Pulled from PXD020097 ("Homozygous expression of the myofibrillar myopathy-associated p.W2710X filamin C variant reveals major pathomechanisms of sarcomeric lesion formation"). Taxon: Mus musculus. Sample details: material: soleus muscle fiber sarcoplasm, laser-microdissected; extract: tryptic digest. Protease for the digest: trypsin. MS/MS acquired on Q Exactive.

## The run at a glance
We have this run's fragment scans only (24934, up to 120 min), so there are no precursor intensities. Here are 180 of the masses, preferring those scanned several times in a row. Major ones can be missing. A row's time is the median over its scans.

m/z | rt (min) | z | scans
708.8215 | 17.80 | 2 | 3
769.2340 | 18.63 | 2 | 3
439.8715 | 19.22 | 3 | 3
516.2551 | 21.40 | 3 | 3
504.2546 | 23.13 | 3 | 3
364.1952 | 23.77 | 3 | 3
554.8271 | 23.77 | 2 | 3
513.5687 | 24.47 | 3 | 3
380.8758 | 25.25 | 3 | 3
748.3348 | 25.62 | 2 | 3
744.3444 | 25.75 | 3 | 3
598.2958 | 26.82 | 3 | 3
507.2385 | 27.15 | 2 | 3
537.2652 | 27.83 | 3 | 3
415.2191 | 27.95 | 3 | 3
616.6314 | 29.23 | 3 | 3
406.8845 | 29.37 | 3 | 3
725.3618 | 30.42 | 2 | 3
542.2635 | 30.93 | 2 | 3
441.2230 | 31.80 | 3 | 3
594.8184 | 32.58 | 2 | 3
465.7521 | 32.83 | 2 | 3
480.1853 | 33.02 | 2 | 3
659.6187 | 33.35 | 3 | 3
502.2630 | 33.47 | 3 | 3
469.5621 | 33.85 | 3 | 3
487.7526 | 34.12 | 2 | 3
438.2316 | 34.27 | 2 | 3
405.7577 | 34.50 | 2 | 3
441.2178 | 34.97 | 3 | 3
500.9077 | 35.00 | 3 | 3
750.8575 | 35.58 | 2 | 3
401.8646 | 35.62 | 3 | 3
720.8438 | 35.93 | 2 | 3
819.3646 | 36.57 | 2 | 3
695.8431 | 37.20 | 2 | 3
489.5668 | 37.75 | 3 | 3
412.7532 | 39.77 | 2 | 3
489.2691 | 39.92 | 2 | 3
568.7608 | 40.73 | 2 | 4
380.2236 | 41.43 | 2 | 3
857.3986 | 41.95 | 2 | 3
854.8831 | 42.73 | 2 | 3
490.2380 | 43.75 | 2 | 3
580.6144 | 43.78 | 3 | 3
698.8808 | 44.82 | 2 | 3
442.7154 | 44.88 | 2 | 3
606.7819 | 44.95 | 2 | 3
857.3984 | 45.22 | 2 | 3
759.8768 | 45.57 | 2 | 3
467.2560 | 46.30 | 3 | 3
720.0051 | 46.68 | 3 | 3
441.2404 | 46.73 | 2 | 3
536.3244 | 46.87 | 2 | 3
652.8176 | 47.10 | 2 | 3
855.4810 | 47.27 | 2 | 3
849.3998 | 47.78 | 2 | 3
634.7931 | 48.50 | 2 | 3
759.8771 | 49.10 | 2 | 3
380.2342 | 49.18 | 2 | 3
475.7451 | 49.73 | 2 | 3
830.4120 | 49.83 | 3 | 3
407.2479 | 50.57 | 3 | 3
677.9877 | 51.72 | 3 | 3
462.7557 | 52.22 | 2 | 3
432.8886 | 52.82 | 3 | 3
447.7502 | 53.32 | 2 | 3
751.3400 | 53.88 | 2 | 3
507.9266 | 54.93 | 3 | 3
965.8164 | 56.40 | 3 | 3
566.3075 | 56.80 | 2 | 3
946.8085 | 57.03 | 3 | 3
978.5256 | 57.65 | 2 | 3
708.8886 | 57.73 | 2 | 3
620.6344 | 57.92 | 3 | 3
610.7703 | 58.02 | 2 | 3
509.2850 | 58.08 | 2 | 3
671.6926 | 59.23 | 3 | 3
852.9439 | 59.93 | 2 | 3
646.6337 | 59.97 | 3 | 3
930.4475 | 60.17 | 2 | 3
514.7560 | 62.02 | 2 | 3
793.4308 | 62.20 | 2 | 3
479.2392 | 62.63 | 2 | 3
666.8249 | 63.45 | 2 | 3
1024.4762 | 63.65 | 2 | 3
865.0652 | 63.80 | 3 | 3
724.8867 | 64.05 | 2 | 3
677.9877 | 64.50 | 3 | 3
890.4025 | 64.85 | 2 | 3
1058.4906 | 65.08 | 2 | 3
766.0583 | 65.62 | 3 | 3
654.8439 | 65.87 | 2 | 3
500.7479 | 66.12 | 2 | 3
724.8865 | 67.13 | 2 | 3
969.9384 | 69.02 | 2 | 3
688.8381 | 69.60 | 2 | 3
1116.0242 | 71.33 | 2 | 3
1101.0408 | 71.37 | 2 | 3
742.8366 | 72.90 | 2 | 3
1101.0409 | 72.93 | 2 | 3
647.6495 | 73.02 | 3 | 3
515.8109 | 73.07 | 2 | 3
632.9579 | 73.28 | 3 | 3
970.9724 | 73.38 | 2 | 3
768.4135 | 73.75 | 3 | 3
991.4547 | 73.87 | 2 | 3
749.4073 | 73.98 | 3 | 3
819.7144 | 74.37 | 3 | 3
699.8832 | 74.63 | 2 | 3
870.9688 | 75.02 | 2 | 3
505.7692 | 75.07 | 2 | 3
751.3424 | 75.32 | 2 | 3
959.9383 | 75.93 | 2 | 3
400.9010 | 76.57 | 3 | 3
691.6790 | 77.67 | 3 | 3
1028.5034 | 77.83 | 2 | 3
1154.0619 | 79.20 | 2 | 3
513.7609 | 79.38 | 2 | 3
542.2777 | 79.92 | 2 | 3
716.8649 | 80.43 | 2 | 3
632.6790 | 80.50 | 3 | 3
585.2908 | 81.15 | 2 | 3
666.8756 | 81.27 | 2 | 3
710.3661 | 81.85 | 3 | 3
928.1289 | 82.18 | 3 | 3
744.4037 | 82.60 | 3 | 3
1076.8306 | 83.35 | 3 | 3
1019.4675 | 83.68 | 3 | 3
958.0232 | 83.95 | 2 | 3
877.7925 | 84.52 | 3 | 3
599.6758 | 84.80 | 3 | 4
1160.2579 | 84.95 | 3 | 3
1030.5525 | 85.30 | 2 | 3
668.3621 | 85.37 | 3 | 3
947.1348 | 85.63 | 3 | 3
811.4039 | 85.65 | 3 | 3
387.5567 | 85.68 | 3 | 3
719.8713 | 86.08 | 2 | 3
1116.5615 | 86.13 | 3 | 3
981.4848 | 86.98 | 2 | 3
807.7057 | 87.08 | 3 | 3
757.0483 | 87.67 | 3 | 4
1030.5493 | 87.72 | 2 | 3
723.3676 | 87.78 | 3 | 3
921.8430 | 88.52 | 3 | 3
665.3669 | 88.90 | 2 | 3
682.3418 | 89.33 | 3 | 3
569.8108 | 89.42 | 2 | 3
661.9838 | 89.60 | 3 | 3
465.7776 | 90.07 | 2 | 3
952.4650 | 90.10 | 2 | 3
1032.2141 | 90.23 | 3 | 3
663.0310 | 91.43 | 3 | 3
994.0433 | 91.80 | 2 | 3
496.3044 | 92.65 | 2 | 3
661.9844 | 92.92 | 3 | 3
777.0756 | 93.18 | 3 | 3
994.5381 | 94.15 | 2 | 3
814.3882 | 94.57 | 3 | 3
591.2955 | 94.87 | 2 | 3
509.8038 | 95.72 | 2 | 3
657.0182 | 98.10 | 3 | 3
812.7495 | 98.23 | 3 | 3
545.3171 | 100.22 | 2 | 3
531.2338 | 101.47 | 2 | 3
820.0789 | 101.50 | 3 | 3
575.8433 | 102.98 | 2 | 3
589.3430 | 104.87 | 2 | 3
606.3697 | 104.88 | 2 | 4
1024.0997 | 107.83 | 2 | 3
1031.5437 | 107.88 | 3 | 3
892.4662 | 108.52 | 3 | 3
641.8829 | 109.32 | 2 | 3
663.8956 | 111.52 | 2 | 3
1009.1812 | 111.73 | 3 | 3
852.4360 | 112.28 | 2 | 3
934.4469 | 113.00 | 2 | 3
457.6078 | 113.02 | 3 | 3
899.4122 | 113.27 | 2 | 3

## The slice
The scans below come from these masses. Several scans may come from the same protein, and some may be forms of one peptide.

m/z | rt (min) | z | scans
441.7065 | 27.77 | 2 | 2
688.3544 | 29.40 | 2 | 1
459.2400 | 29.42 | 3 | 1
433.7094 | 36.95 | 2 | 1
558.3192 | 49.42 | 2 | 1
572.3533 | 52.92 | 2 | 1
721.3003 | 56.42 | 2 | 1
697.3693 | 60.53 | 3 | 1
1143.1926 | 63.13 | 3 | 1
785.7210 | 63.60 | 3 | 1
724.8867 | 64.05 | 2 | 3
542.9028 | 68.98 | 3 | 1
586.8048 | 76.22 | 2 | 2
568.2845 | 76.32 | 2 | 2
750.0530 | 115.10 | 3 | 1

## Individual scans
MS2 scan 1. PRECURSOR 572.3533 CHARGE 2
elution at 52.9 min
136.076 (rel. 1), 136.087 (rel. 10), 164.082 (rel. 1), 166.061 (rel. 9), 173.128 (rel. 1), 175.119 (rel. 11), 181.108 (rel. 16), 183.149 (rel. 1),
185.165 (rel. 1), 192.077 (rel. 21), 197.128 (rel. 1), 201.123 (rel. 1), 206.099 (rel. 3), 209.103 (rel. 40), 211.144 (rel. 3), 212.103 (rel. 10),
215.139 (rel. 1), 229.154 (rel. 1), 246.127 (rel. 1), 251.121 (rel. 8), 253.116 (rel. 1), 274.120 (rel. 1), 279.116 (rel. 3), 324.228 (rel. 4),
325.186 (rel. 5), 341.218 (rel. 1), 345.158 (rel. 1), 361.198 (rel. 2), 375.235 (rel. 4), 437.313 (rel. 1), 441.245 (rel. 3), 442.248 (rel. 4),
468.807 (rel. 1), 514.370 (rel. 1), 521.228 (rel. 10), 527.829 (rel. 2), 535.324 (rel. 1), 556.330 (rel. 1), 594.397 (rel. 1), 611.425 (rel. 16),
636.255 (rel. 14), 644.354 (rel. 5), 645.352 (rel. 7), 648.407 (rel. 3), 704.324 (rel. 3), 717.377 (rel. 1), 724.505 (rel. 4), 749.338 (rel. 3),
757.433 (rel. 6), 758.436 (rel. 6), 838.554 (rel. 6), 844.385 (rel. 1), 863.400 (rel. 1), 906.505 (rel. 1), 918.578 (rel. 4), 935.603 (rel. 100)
Potential peptides:
#1 AHPNLPILIR (confidence 99%)
Peaks accounted for: {"y1": 175.119, "a2": 181.108, "internal LP-28": 183.149, "b2": 209.103, "internal LP": 211.144, "internal PN": 212.103, "internal LPI": 324.228, "internal PNL": 325.186, "internal LPIL": 437.313, "y4": 514.370, "internal PNLPI": 535.324, "y5-17": 594.397, "y5": 611.425, "internal PNLPIL": 648.407, "y6": 724.505, "y7": 838.554, "y8-17": 918.578, "y8": 935.603}

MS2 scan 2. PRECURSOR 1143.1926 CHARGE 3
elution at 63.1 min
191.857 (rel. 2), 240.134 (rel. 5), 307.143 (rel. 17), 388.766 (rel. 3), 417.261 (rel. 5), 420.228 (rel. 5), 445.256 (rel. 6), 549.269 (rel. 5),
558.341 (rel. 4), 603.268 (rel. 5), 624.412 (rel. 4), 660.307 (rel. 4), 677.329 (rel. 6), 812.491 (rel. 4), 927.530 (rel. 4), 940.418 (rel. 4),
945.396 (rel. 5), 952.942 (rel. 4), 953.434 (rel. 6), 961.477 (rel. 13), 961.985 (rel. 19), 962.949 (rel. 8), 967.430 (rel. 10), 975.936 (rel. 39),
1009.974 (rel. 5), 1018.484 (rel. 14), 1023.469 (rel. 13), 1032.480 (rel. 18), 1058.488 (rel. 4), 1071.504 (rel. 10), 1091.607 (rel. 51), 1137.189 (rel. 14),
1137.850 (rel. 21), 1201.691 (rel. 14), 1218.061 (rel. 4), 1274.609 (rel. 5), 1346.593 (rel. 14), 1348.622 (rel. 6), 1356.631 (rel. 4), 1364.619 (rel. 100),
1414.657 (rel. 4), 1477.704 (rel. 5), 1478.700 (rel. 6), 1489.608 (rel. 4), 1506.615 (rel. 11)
Potential peptides:
#1 ESEKENYLSEHC(cam)PPLHIPGSMSEVQELC(cam)K (confidence 90%)
Peaks accounted for: {"y2": 307.143, "y3": 420.228, "internal PPLH": 445.256, "y4": 549.269, "internal PPLHI": 558.341, "b5": 603.268, "y5-17": 660.307, "y5": 677.329, "y17^2": 961.477, "y17^2 13C": 961.985, "b16-17^2": 967.430, "b16^2": 975.936, "b17-18^2": 1023.469, "b17^2": 1032.480, "prec-18^3": 1137.189, "y21^2": 1218.061, "y22^2": 1274.609, "b11": 1346.593, "y12": 1364.619, "y13": 1477.704, "y13 13C": 1478.700, "b12": 1506.615}

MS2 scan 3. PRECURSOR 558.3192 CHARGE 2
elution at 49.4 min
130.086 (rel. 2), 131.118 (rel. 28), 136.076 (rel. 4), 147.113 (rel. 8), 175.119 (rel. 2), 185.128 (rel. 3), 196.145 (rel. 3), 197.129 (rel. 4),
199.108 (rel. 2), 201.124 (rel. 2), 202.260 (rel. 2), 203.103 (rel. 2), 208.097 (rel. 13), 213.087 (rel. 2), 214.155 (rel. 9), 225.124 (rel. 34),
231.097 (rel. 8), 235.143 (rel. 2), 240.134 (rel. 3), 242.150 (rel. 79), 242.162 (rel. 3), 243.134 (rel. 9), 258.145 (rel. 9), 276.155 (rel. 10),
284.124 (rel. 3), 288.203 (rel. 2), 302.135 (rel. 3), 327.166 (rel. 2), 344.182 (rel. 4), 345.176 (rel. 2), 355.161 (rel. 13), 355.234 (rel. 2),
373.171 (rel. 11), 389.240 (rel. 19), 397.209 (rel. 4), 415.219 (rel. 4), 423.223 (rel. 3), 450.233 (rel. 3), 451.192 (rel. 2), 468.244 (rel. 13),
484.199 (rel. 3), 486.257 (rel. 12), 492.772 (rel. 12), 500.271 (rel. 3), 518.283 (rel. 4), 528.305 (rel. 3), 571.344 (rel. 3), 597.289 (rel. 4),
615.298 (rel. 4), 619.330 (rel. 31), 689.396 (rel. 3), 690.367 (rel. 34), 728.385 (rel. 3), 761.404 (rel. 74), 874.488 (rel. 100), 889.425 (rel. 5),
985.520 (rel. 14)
Potential peptides:
#1 LQIAATELEK (confidence 99%)
Peaks accounted for: {"y1-17": 130.086, "y1": 147.113, "internal IA": 185.128, "internal TE-28": 203.103, "internal TE-18": 213.087, "a2": 214.155, "b2-17": 225.124, "internal TE": 231.097, "b2": 242.150, "internal EL": 243.134, "y2-18": 258.145, "y2": 276.155, "internal ATE-18": 284.124, "internal ATE": 302.135, "internal TEL": 344.182, "b3": 355.234, "internal AATE": 373.171, "y3": 389.240, "internal ATEL": 415.219, "y9-18^2": 492.772, "y4-18": 500.271, "y4": 518.283, "y5": 619.330, "y6": 690.367, "y7": 761.404, "y8": 874.488, "y9-17": 985.520}

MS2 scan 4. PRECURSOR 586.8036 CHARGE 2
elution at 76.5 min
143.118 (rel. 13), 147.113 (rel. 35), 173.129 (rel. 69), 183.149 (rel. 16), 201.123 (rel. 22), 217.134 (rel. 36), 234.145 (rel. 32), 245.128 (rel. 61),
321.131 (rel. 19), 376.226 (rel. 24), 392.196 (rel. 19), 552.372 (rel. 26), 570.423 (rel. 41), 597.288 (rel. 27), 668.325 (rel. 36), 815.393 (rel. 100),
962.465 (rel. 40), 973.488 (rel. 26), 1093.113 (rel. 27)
Potential peptides:
#1 IPFFATFDSK (confidence 99%)
Peaks accounted for: {"y1": 147.113, "a2": 183.149, "internal PF-28": 217.134, "y2": 234.145, "internal PF": 245.128, "internal PFF": 392.196, "y5": 597.288, "y6": 668.325, "y7": 815.393, "y8": 962.465}

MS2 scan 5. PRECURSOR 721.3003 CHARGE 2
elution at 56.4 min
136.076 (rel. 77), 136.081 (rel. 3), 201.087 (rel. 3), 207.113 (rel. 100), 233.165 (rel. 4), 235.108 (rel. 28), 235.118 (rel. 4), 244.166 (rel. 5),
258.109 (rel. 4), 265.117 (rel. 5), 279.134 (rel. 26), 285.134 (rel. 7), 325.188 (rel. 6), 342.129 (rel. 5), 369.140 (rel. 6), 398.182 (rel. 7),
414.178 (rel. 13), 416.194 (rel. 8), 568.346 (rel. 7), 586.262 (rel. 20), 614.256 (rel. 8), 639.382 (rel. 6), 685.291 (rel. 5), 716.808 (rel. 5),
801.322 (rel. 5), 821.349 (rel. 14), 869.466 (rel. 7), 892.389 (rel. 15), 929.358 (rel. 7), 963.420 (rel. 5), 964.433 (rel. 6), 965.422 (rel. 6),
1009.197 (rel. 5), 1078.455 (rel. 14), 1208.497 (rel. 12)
Potential peptides:
#1 AYEDAAEEFHPY (confidence 99%)
Peaks accounted for: {"immonium Y": 136.076, "internal AE": 201.087, "a2": 207.113, "b2": 235.108, "internal HP": 235.118, "internal DAA": 258.109, "y2": 279.134, "internal FH": 285.134, "y3-18": 398.182, "internal EFH": 414.178, "y3": 416.194, "y6": 821.349, "y7": 892.389, "y8": 963.420, "y9": 1078.455}

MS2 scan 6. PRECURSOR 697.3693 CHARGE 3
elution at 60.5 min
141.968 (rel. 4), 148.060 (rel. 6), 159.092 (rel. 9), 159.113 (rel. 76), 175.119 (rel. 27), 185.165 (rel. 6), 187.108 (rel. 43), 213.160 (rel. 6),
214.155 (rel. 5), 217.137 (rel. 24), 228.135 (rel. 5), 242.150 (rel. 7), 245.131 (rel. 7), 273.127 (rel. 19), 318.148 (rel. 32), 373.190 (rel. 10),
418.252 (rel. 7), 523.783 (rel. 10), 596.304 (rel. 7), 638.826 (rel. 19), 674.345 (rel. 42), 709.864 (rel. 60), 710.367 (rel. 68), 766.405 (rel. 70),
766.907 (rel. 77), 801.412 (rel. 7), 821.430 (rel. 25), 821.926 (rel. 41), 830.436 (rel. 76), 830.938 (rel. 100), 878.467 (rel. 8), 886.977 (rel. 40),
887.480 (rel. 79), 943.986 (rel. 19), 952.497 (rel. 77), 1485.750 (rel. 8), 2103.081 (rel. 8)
Potential peptides:
#1 SVMLQIAATELEKEESRR (confidence 99%)
Peaks accounted for: {"a2": 159.113, "y1": 175.119, "b2": 187.108, "internal LQ-28": 214.155, "internal ML-28": 217.137, "internal LQ": 242.150, "internal ML": 245.131, "b3": 318.148, "internal MLQ": 373.190, "y3": 418.252, "y8^2": 523.783, "y10^2": 638.826, "y11^2": 674.345, "y12^2": 709.864, "y12^2 13C": 710.367, "y13^2": 766.405, "y13^2 13C": 766.907, "y14-18^2": 821.430, "y14-17^2": 821.926, "y14^2": 830.436, "y14^2 13C": 830.938, "y15-17^2": 878.467, "y15^2": 886.977, "y15^2 13C": 887.480, "y16-17^2": 943.986, "y16^2": 952.497}

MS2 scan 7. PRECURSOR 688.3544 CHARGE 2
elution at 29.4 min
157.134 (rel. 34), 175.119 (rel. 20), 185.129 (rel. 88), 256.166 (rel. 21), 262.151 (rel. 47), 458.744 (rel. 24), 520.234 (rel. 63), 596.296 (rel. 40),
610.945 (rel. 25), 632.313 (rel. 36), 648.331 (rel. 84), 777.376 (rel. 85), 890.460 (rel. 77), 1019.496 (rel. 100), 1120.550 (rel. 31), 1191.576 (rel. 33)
Potential peptides:
#1 IAATELEKEESR (confidence 99%)
Peaks accounted for: {"a2": 157.134, "y1": 175.119, "b2": 185.129, "b3": 256.166, "y2": 262.151, "y4": 520.234, "y10^2": 596.296, "y5": 648.331, "y6": 777.376, "y7": 890.460, "y8": 1019.496, "y9": 1120.550, "y10": 1191.576}

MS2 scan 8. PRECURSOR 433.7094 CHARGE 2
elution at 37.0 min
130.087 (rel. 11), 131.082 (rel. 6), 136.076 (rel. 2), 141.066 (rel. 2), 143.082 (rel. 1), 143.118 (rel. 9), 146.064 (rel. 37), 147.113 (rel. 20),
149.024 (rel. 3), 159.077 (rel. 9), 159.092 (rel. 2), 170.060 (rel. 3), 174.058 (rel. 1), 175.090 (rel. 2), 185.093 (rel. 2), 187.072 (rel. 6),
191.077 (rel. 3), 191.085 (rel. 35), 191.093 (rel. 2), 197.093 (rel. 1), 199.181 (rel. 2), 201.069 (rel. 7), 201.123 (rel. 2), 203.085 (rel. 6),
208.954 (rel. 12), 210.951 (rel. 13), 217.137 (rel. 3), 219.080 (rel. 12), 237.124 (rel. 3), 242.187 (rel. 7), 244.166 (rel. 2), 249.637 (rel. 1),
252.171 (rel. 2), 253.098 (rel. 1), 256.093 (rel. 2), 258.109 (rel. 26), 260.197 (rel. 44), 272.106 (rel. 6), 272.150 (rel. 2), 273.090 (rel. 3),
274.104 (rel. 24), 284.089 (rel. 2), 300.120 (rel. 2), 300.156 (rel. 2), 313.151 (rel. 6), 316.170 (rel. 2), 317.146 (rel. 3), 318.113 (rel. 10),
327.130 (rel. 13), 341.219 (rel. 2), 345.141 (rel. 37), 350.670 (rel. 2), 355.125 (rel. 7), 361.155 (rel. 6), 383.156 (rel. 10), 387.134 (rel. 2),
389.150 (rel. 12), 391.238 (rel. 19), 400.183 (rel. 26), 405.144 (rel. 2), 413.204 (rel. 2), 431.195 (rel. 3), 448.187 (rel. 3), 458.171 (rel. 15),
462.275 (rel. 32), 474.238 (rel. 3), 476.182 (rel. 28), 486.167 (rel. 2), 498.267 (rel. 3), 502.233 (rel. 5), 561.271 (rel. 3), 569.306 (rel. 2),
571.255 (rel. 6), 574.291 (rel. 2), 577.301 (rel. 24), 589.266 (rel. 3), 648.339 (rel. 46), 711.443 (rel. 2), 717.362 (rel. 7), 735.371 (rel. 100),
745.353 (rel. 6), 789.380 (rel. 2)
Potential peptides:
#1 MSADAMLK (confidence 99%)
Peaks accounted for: {"y1-17": 130.087, "internal SA-28": 131.082, "internal SA-18": 141.066, "y1": 147.113, "internal SA": 159.077, "internal AM-28": 175.090, "internal AD": 187.072, "a2": 191.085, "b2-18": 201.069, "internal AM": 203.085, "b2": 219.080, "y2-18": 242.187, "internal SAD-18": 256.093, "internal ADA": 258.109, "y2": 260.197, "b3-18": 272.106, "internal SAD": 274.104, "internal AML": 316.170, "internal DAM": 318.113, "internal SADA": 345.141, "b4-18": 387.134, "internal ADAM": 389.150, "y3": 391.238, "b4": 405.144, "internal DAML": 431.195, "a5": 448.187, "b5-18": 458.171, "y4": 462.275, "b5": 476.182, "y5": 577.301, "y6": 648.339, "y7-18": 717.362, "y7": 735.371}

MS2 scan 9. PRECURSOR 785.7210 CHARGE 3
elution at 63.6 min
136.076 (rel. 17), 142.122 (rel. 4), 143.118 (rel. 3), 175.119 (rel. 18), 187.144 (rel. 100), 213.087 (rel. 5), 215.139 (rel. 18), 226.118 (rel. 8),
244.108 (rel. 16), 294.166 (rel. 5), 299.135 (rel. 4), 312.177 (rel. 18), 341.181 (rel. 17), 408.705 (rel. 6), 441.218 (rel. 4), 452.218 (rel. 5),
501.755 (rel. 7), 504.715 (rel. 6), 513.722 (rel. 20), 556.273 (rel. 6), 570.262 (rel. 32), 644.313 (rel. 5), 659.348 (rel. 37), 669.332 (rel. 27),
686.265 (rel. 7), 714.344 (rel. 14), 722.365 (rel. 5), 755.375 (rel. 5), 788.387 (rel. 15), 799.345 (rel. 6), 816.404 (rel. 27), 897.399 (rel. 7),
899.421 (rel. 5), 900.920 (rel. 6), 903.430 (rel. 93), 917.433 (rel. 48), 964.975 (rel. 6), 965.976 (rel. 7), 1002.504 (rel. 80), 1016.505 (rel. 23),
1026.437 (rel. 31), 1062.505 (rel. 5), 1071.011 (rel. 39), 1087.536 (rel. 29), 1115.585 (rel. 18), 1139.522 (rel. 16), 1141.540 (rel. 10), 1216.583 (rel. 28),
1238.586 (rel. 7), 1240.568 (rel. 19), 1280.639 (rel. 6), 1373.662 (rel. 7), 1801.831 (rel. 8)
Potential peptides:
#1 TIPDKPNSEEEIVSFVEEHR (confidence 99%)
Peaks accounted for: {"y1": 175.119, "a2": 187.144, "internal PD": 213.087, "b2": 215.139, "y2-18": 294.166, "internal PNS": 299.135, "y2": 312.177, "internal PDK": 341.181, "y6^2": 408.705, "y3": 441.218, "y7^2": 452.218, "y8^2": 501.755, "b10^2": 556.273, "y4": 570.262, "y5": 669.332, "internal PNSEEE": 686.265, "y18^3": 714.344, "y6": 816.404, "y15^2": 900.920, "y7": 903.430, "y16^2": 964.975, "y8": 1002.504, "y18-17^2": 1062.505, "y18^2": 1071.011, "y9": 1115.585, "b11": 1240.568, "y11": 1373.662}

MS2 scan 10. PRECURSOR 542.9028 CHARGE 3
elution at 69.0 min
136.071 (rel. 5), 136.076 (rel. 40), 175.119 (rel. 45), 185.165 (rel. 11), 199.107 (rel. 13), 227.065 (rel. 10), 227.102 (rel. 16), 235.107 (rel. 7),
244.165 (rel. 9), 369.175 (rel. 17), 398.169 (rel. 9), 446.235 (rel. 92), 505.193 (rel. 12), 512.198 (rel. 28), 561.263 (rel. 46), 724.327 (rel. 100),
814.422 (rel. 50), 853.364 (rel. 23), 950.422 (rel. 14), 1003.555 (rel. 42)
Potential peptides:
#1 EDGLDFPEYDGVDR (confidence 90%)
Peaks accounted for: {"immonium Y": 136.076, "y1": 175.119, "internal PE-28": 199.107, "b2-18": 227.065, "internal PE": 227.102, "y4": 446.235, "internal PEYD": 505.193, "b5-18": 512.198, "y5": 561.263, "y6": 724.327, "y7": 853.364, "y8": 950.422}

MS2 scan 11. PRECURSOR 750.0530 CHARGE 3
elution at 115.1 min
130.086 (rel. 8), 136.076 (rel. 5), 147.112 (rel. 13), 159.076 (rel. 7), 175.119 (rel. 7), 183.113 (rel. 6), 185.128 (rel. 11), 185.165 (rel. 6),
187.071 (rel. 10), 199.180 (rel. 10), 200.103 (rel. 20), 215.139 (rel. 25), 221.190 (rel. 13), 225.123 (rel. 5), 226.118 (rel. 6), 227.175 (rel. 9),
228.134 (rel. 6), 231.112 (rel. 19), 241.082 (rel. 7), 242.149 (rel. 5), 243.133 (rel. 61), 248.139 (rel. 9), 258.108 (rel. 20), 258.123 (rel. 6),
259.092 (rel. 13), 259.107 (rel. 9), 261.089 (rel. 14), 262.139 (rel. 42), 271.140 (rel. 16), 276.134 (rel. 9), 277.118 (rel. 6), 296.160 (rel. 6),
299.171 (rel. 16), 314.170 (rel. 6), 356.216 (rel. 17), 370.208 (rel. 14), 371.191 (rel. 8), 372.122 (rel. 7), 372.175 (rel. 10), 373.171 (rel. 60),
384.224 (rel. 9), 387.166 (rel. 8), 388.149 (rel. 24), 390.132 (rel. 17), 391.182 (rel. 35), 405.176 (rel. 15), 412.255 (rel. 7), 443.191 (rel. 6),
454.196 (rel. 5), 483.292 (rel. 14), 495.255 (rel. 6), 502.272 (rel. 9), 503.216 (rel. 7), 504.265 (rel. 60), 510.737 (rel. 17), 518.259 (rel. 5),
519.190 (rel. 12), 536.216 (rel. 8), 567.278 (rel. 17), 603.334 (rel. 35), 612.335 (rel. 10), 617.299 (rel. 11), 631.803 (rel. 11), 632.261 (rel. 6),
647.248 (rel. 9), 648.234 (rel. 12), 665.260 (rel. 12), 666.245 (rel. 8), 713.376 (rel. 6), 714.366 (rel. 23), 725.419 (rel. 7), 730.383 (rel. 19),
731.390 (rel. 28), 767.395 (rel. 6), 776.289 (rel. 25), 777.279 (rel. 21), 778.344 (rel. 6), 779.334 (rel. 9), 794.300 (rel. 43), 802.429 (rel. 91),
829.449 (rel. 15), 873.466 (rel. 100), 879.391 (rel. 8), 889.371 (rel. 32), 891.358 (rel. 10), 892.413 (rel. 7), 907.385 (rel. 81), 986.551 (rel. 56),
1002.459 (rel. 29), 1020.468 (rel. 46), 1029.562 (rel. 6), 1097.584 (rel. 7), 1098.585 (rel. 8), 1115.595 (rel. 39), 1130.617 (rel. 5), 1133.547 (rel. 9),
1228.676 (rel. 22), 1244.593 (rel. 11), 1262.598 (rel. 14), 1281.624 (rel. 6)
Potential peptides:
#1 QFEMEELILELAAQVLEDK (confidence 99%)
Peaks accounted for: {"y1-17": 130.086, "y1": 147.112, "internal LA": 185.128, "internal LI-28": 199.180, "internal AQ": 200.103, "internal EL-28": 215.139, "internal EL-18": 225.123, "internal LI": 227.175, "internal QV": 228.134, "internal EE-18": 241.082, "internal EL": 243.133, "a2": 248.139, "b2-18": 258.123, "internal EE": 259.092, "b2-17": 259.107, "internal EM": 261.089, "y2": 262.139, "internal AAQ": 271.140, "b2": 276.134, "internal FE": 277.118, "internal ELA-18": 296.160, "internal AQV": 299.171, "internal ELA": 314.170, "internal ELI": 356.216, "internal AAQV": 370.208, "internal EME-18": 372.122, "internal EEL": 372.175, "y3-18": 373.171, "internal LAAQ": 384.224, "b3-18": 387.166, "b3-17": 388.149, "internal EME": 390.132, "y3": 391.182, "b3": 405.176, "internal AQVL": 412.255, "internal MEEL": 503.216, "y4": 504.265, "b4-17": 519.190, "b4": 536.216, "y5": 603.334, "b5-18": 647.248, "b5-17": 648.234, "b5": 665.260, "y6-18": 713.376, "y6-17": 714.366, "y6": 731.390, "b6-18": 776.289, "b6-17": 777.279, "b6": 794.300, "y7": 802.429, "y8": 873.466, "a7": 879.391, "b7-18": 889.371, "b7": 907.385, "y9": 986.551, "b8-18": 1002.459, "b8": 1020.468, "y10-18": 1097.584, "y10-18 13C": 1098.585, "y10": 1115.595, "b9": 1133.547, "y11": 1228.676, "b10-18": 1244.593, "b10": 1262.598}

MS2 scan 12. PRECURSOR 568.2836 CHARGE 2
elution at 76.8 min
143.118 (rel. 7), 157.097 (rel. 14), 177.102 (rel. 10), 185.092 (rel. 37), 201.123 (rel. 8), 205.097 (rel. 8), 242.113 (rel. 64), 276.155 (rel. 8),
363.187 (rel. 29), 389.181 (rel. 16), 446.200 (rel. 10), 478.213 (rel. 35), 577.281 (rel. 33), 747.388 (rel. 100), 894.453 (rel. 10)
Potential peptides:
#1 (fo)-GVGFGLVDSEK (confidence 90%)
Peaks accounted for: {"a2": 157.097, "internal GF-28": 177.102, "b2": 185.092, "internal GF": 205.097, "b3": 242.113, "y2": 276.155, "y3": 363.187, "b4": 389.181, "b5": 446.200, "y4": 478.213, "y5": 577.281, "y7": 747.388, "y8": 894.453}

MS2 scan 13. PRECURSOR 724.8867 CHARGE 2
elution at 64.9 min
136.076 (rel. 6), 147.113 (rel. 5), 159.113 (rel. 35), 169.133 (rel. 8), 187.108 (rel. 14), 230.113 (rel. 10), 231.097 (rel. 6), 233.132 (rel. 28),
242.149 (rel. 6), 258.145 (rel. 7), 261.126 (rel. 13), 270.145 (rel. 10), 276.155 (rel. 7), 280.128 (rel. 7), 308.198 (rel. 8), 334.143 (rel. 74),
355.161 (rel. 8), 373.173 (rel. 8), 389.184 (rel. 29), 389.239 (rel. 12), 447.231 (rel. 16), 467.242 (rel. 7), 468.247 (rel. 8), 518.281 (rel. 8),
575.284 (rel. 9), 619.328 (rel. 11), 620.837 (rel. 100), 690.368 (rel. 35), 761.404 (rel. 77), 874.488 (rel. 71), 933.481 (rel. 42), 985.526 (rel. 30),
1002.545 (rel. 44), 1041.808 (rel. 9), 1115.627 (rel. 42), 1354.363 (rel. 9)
Relative to scan 3, the neutral mass is about 333.13 Da heavier. The peaks in common include that scan's y1, y2, y3, y4, y5, y6, y7 and y8. Moved by the same mass: scan 3's b2 to 575.284 (b5 here).
Potential peptides:
#1 SVM(ox)LQIAATELEK (confidence 99%)
Peaks accounted for: {"y1": 147.113, "a2": 159.113, "b2": 187.108, "internal TE": 231.097, "internal M(ox)L-28": 233.132, "internal LQ": 242.149, "y2-18": 258.145, "internal M(ox)L": 261.126, "b3-64": 270.145, "y2": 276.155, "b3": 334.143, "internal AATE": 373.173, "internal M(ox)LQ": 389.184, "y3": 389.239, "b4": 447.231, "y4": 518.281, "b5": 575.284, "y5": 619.328, "y6": 690.368, "y7": 761.404, "y8": 874.488, "y9-17": 985.526, "y9": 1002.545, "y10": 1115.627}

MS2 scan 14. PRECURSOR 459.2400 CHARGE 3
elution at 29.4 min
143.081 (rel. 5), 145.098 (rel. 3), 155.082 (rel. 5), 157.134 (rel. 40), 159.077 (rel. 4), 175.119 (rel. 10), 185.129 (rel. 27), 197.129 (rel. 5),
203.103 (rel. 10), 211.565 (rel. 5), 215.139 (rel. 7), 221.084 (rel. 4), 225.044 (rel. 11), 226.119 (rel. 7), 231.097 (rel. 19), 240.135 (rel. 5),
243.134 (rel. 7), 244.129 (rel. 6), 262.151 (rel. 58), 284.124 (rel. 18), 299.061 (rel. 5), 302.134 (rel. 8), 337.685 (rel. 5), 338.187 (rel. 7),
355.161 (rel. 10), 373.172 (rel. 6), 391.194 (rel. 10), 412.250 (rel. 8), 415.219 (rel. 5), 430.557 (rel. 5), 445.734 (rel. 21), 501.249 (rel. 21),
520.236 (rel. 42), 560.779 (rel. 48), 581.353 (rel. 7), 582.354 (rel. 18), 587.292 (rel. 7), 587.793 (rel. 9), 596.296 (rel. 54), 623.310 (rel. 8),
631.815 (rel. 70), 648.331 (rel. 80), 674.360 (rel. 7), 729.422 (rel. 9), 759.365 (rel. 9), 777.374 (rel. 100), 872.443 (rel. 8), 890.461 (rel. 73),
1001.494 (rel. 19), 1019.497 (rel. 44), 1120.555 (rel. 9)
Same neutral mass as scan 7, in a different charge state and at about the same time. Shared peaks include that scan's y2, y4, y5, y6, y7, y8, y9 and y10^2.
Potential peptides:
#1 IAATELEKEESR (confidence 99%)
Peaks accounted for: {"internal AA": 143.081, "a2": 157.134, "y1": 175.119, "b2": 185.129, "internal TE-28": 203.103, "internal EL-28": 215.139, "internal AAT-18": 226.119, "internal TE": 231.097, "internal EL": 243.134, "internal AAT": 244.129, "y2": 262.151, "internal ATE-18": 284.124, "internal ATE": 302.134, "internal AATE": 373.172, "y3": 391.194, "internal ATEL": 415.219, "y7^2": 445.734, "y8-18^2": 501.249, "y4": 520.236, "y9^2": 560.779, "y10-18^2": 587.292, "y10-18^2 13C": 587.793, "y10^2": 596.296, "y11^2": 631.815, "y5": 648.331, "y6-18": 759.365, "y6": 777.374, "y7-18": 872.443, "y7": 890.461, "y8-18": 1001.494, "y8": 1019.497, "y9": 1120.555}

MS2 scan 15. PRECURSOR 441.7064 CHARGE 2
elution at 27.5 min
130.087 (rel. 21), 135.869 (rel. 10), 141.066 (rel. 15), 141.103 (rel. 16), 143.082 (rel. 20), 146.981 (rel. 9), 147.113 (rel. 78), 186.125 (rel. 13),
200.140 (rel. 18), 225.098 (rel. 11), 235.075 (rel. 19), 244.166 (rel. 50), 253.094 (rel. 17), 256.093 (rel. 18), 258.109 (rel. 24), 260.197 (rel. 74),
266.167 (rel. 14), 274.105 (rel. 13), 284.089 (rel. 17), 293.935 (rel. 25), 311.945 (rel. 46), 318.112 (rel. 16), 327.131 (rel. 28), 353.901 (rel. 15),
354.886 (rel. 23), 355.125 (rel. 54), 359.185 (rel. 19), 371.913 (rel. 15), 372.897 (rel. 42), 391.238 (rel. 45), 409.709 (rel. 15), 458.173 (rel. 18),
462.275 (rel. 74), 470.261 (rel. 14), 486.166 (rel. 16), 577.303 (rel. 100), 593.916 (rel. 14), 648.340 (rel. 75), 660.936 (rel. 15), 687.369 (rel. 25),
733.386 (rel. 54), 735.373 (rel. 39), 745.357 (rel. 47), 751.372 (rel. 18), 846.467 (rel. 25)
Against scan 8, this peptide measures about 15.99 Da heavier. Recurring here: scan 8's y1, y2, y3, y4, y5, y6 and y7. Shifted by that mass: that scan's b2 to 235.075.
Potential peptides:
#1 M(ox)SADAMLK (confidence 99%)
Peaks accounted for: {"y1-17": 130.087, "y1": 147.113, "b2": 235.075, "internal SAD-18": 256.093, "internal ADA": 258.109, "y2": 260.197, "internal SAD": 274.105, "internal DAM": 318.112, "y7-18^2": 359.185, "y3": 391.238, "prec-64^2": 409.709, "y4": 462.275, "y5": 577.303, "y6": 648.340, "y7": 735.373}

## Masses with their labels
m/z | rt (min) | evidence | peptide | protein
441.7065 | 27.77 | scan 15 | M(ox)SADAMLK | Tnni2
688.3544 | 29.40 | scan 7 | IAATELEKEESR | Tnni2
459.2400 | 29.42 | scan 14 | IAATELEKEESR | Tnni2
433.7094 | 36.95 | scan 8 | MSADAMLK | Tnni2
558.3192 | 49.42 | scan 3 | LQIAATELEK | Tnni2
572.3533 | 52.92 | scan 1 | AHPNLPILIR | Ndufa2
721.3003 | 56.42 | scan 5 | AYEDAAEEFHPY | Casq1
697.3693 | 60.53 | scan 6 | SVMLQIAATELEKEESRR | Tnni2
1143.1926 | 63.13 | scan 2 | ESEKENYLSEHC(cam)PPLHIPGSMSEVQELC(cam)K | Tnni2
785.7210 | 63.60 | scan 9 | TIPDKPNSEEEIVSFVEEHR | Casq1
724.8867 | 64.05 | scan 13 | SVM(ox)LQIAATELEK | Tnni2
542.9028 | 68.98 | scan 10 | EDGLDFPEYDGVDR | Casq1
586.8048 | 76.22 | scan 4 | IPFFATFDSK | Casq1
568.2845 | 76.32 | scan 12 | (fo)-GVGFGLVDSEK | Casq1
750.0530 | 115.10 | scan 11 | QFEMEELILELAAQVLEDK | Casq1

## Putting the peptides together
- Scans 2, 3, 6, 7, 8, 13, 14 and 15: 6 peptides of Troponin I, fast skeletal muscle (Tnni2, P13412). These scans cover residues 20-66 and 117-124 of its 182 residues.
- Scans 4, 5, 9, 10, 11 and 12: 6 peptides of Calsequestrin-1 (Casq1, O09165). These scans cover residues 35-48, 84-113, 196-217 and 241-260 of its 405 residues.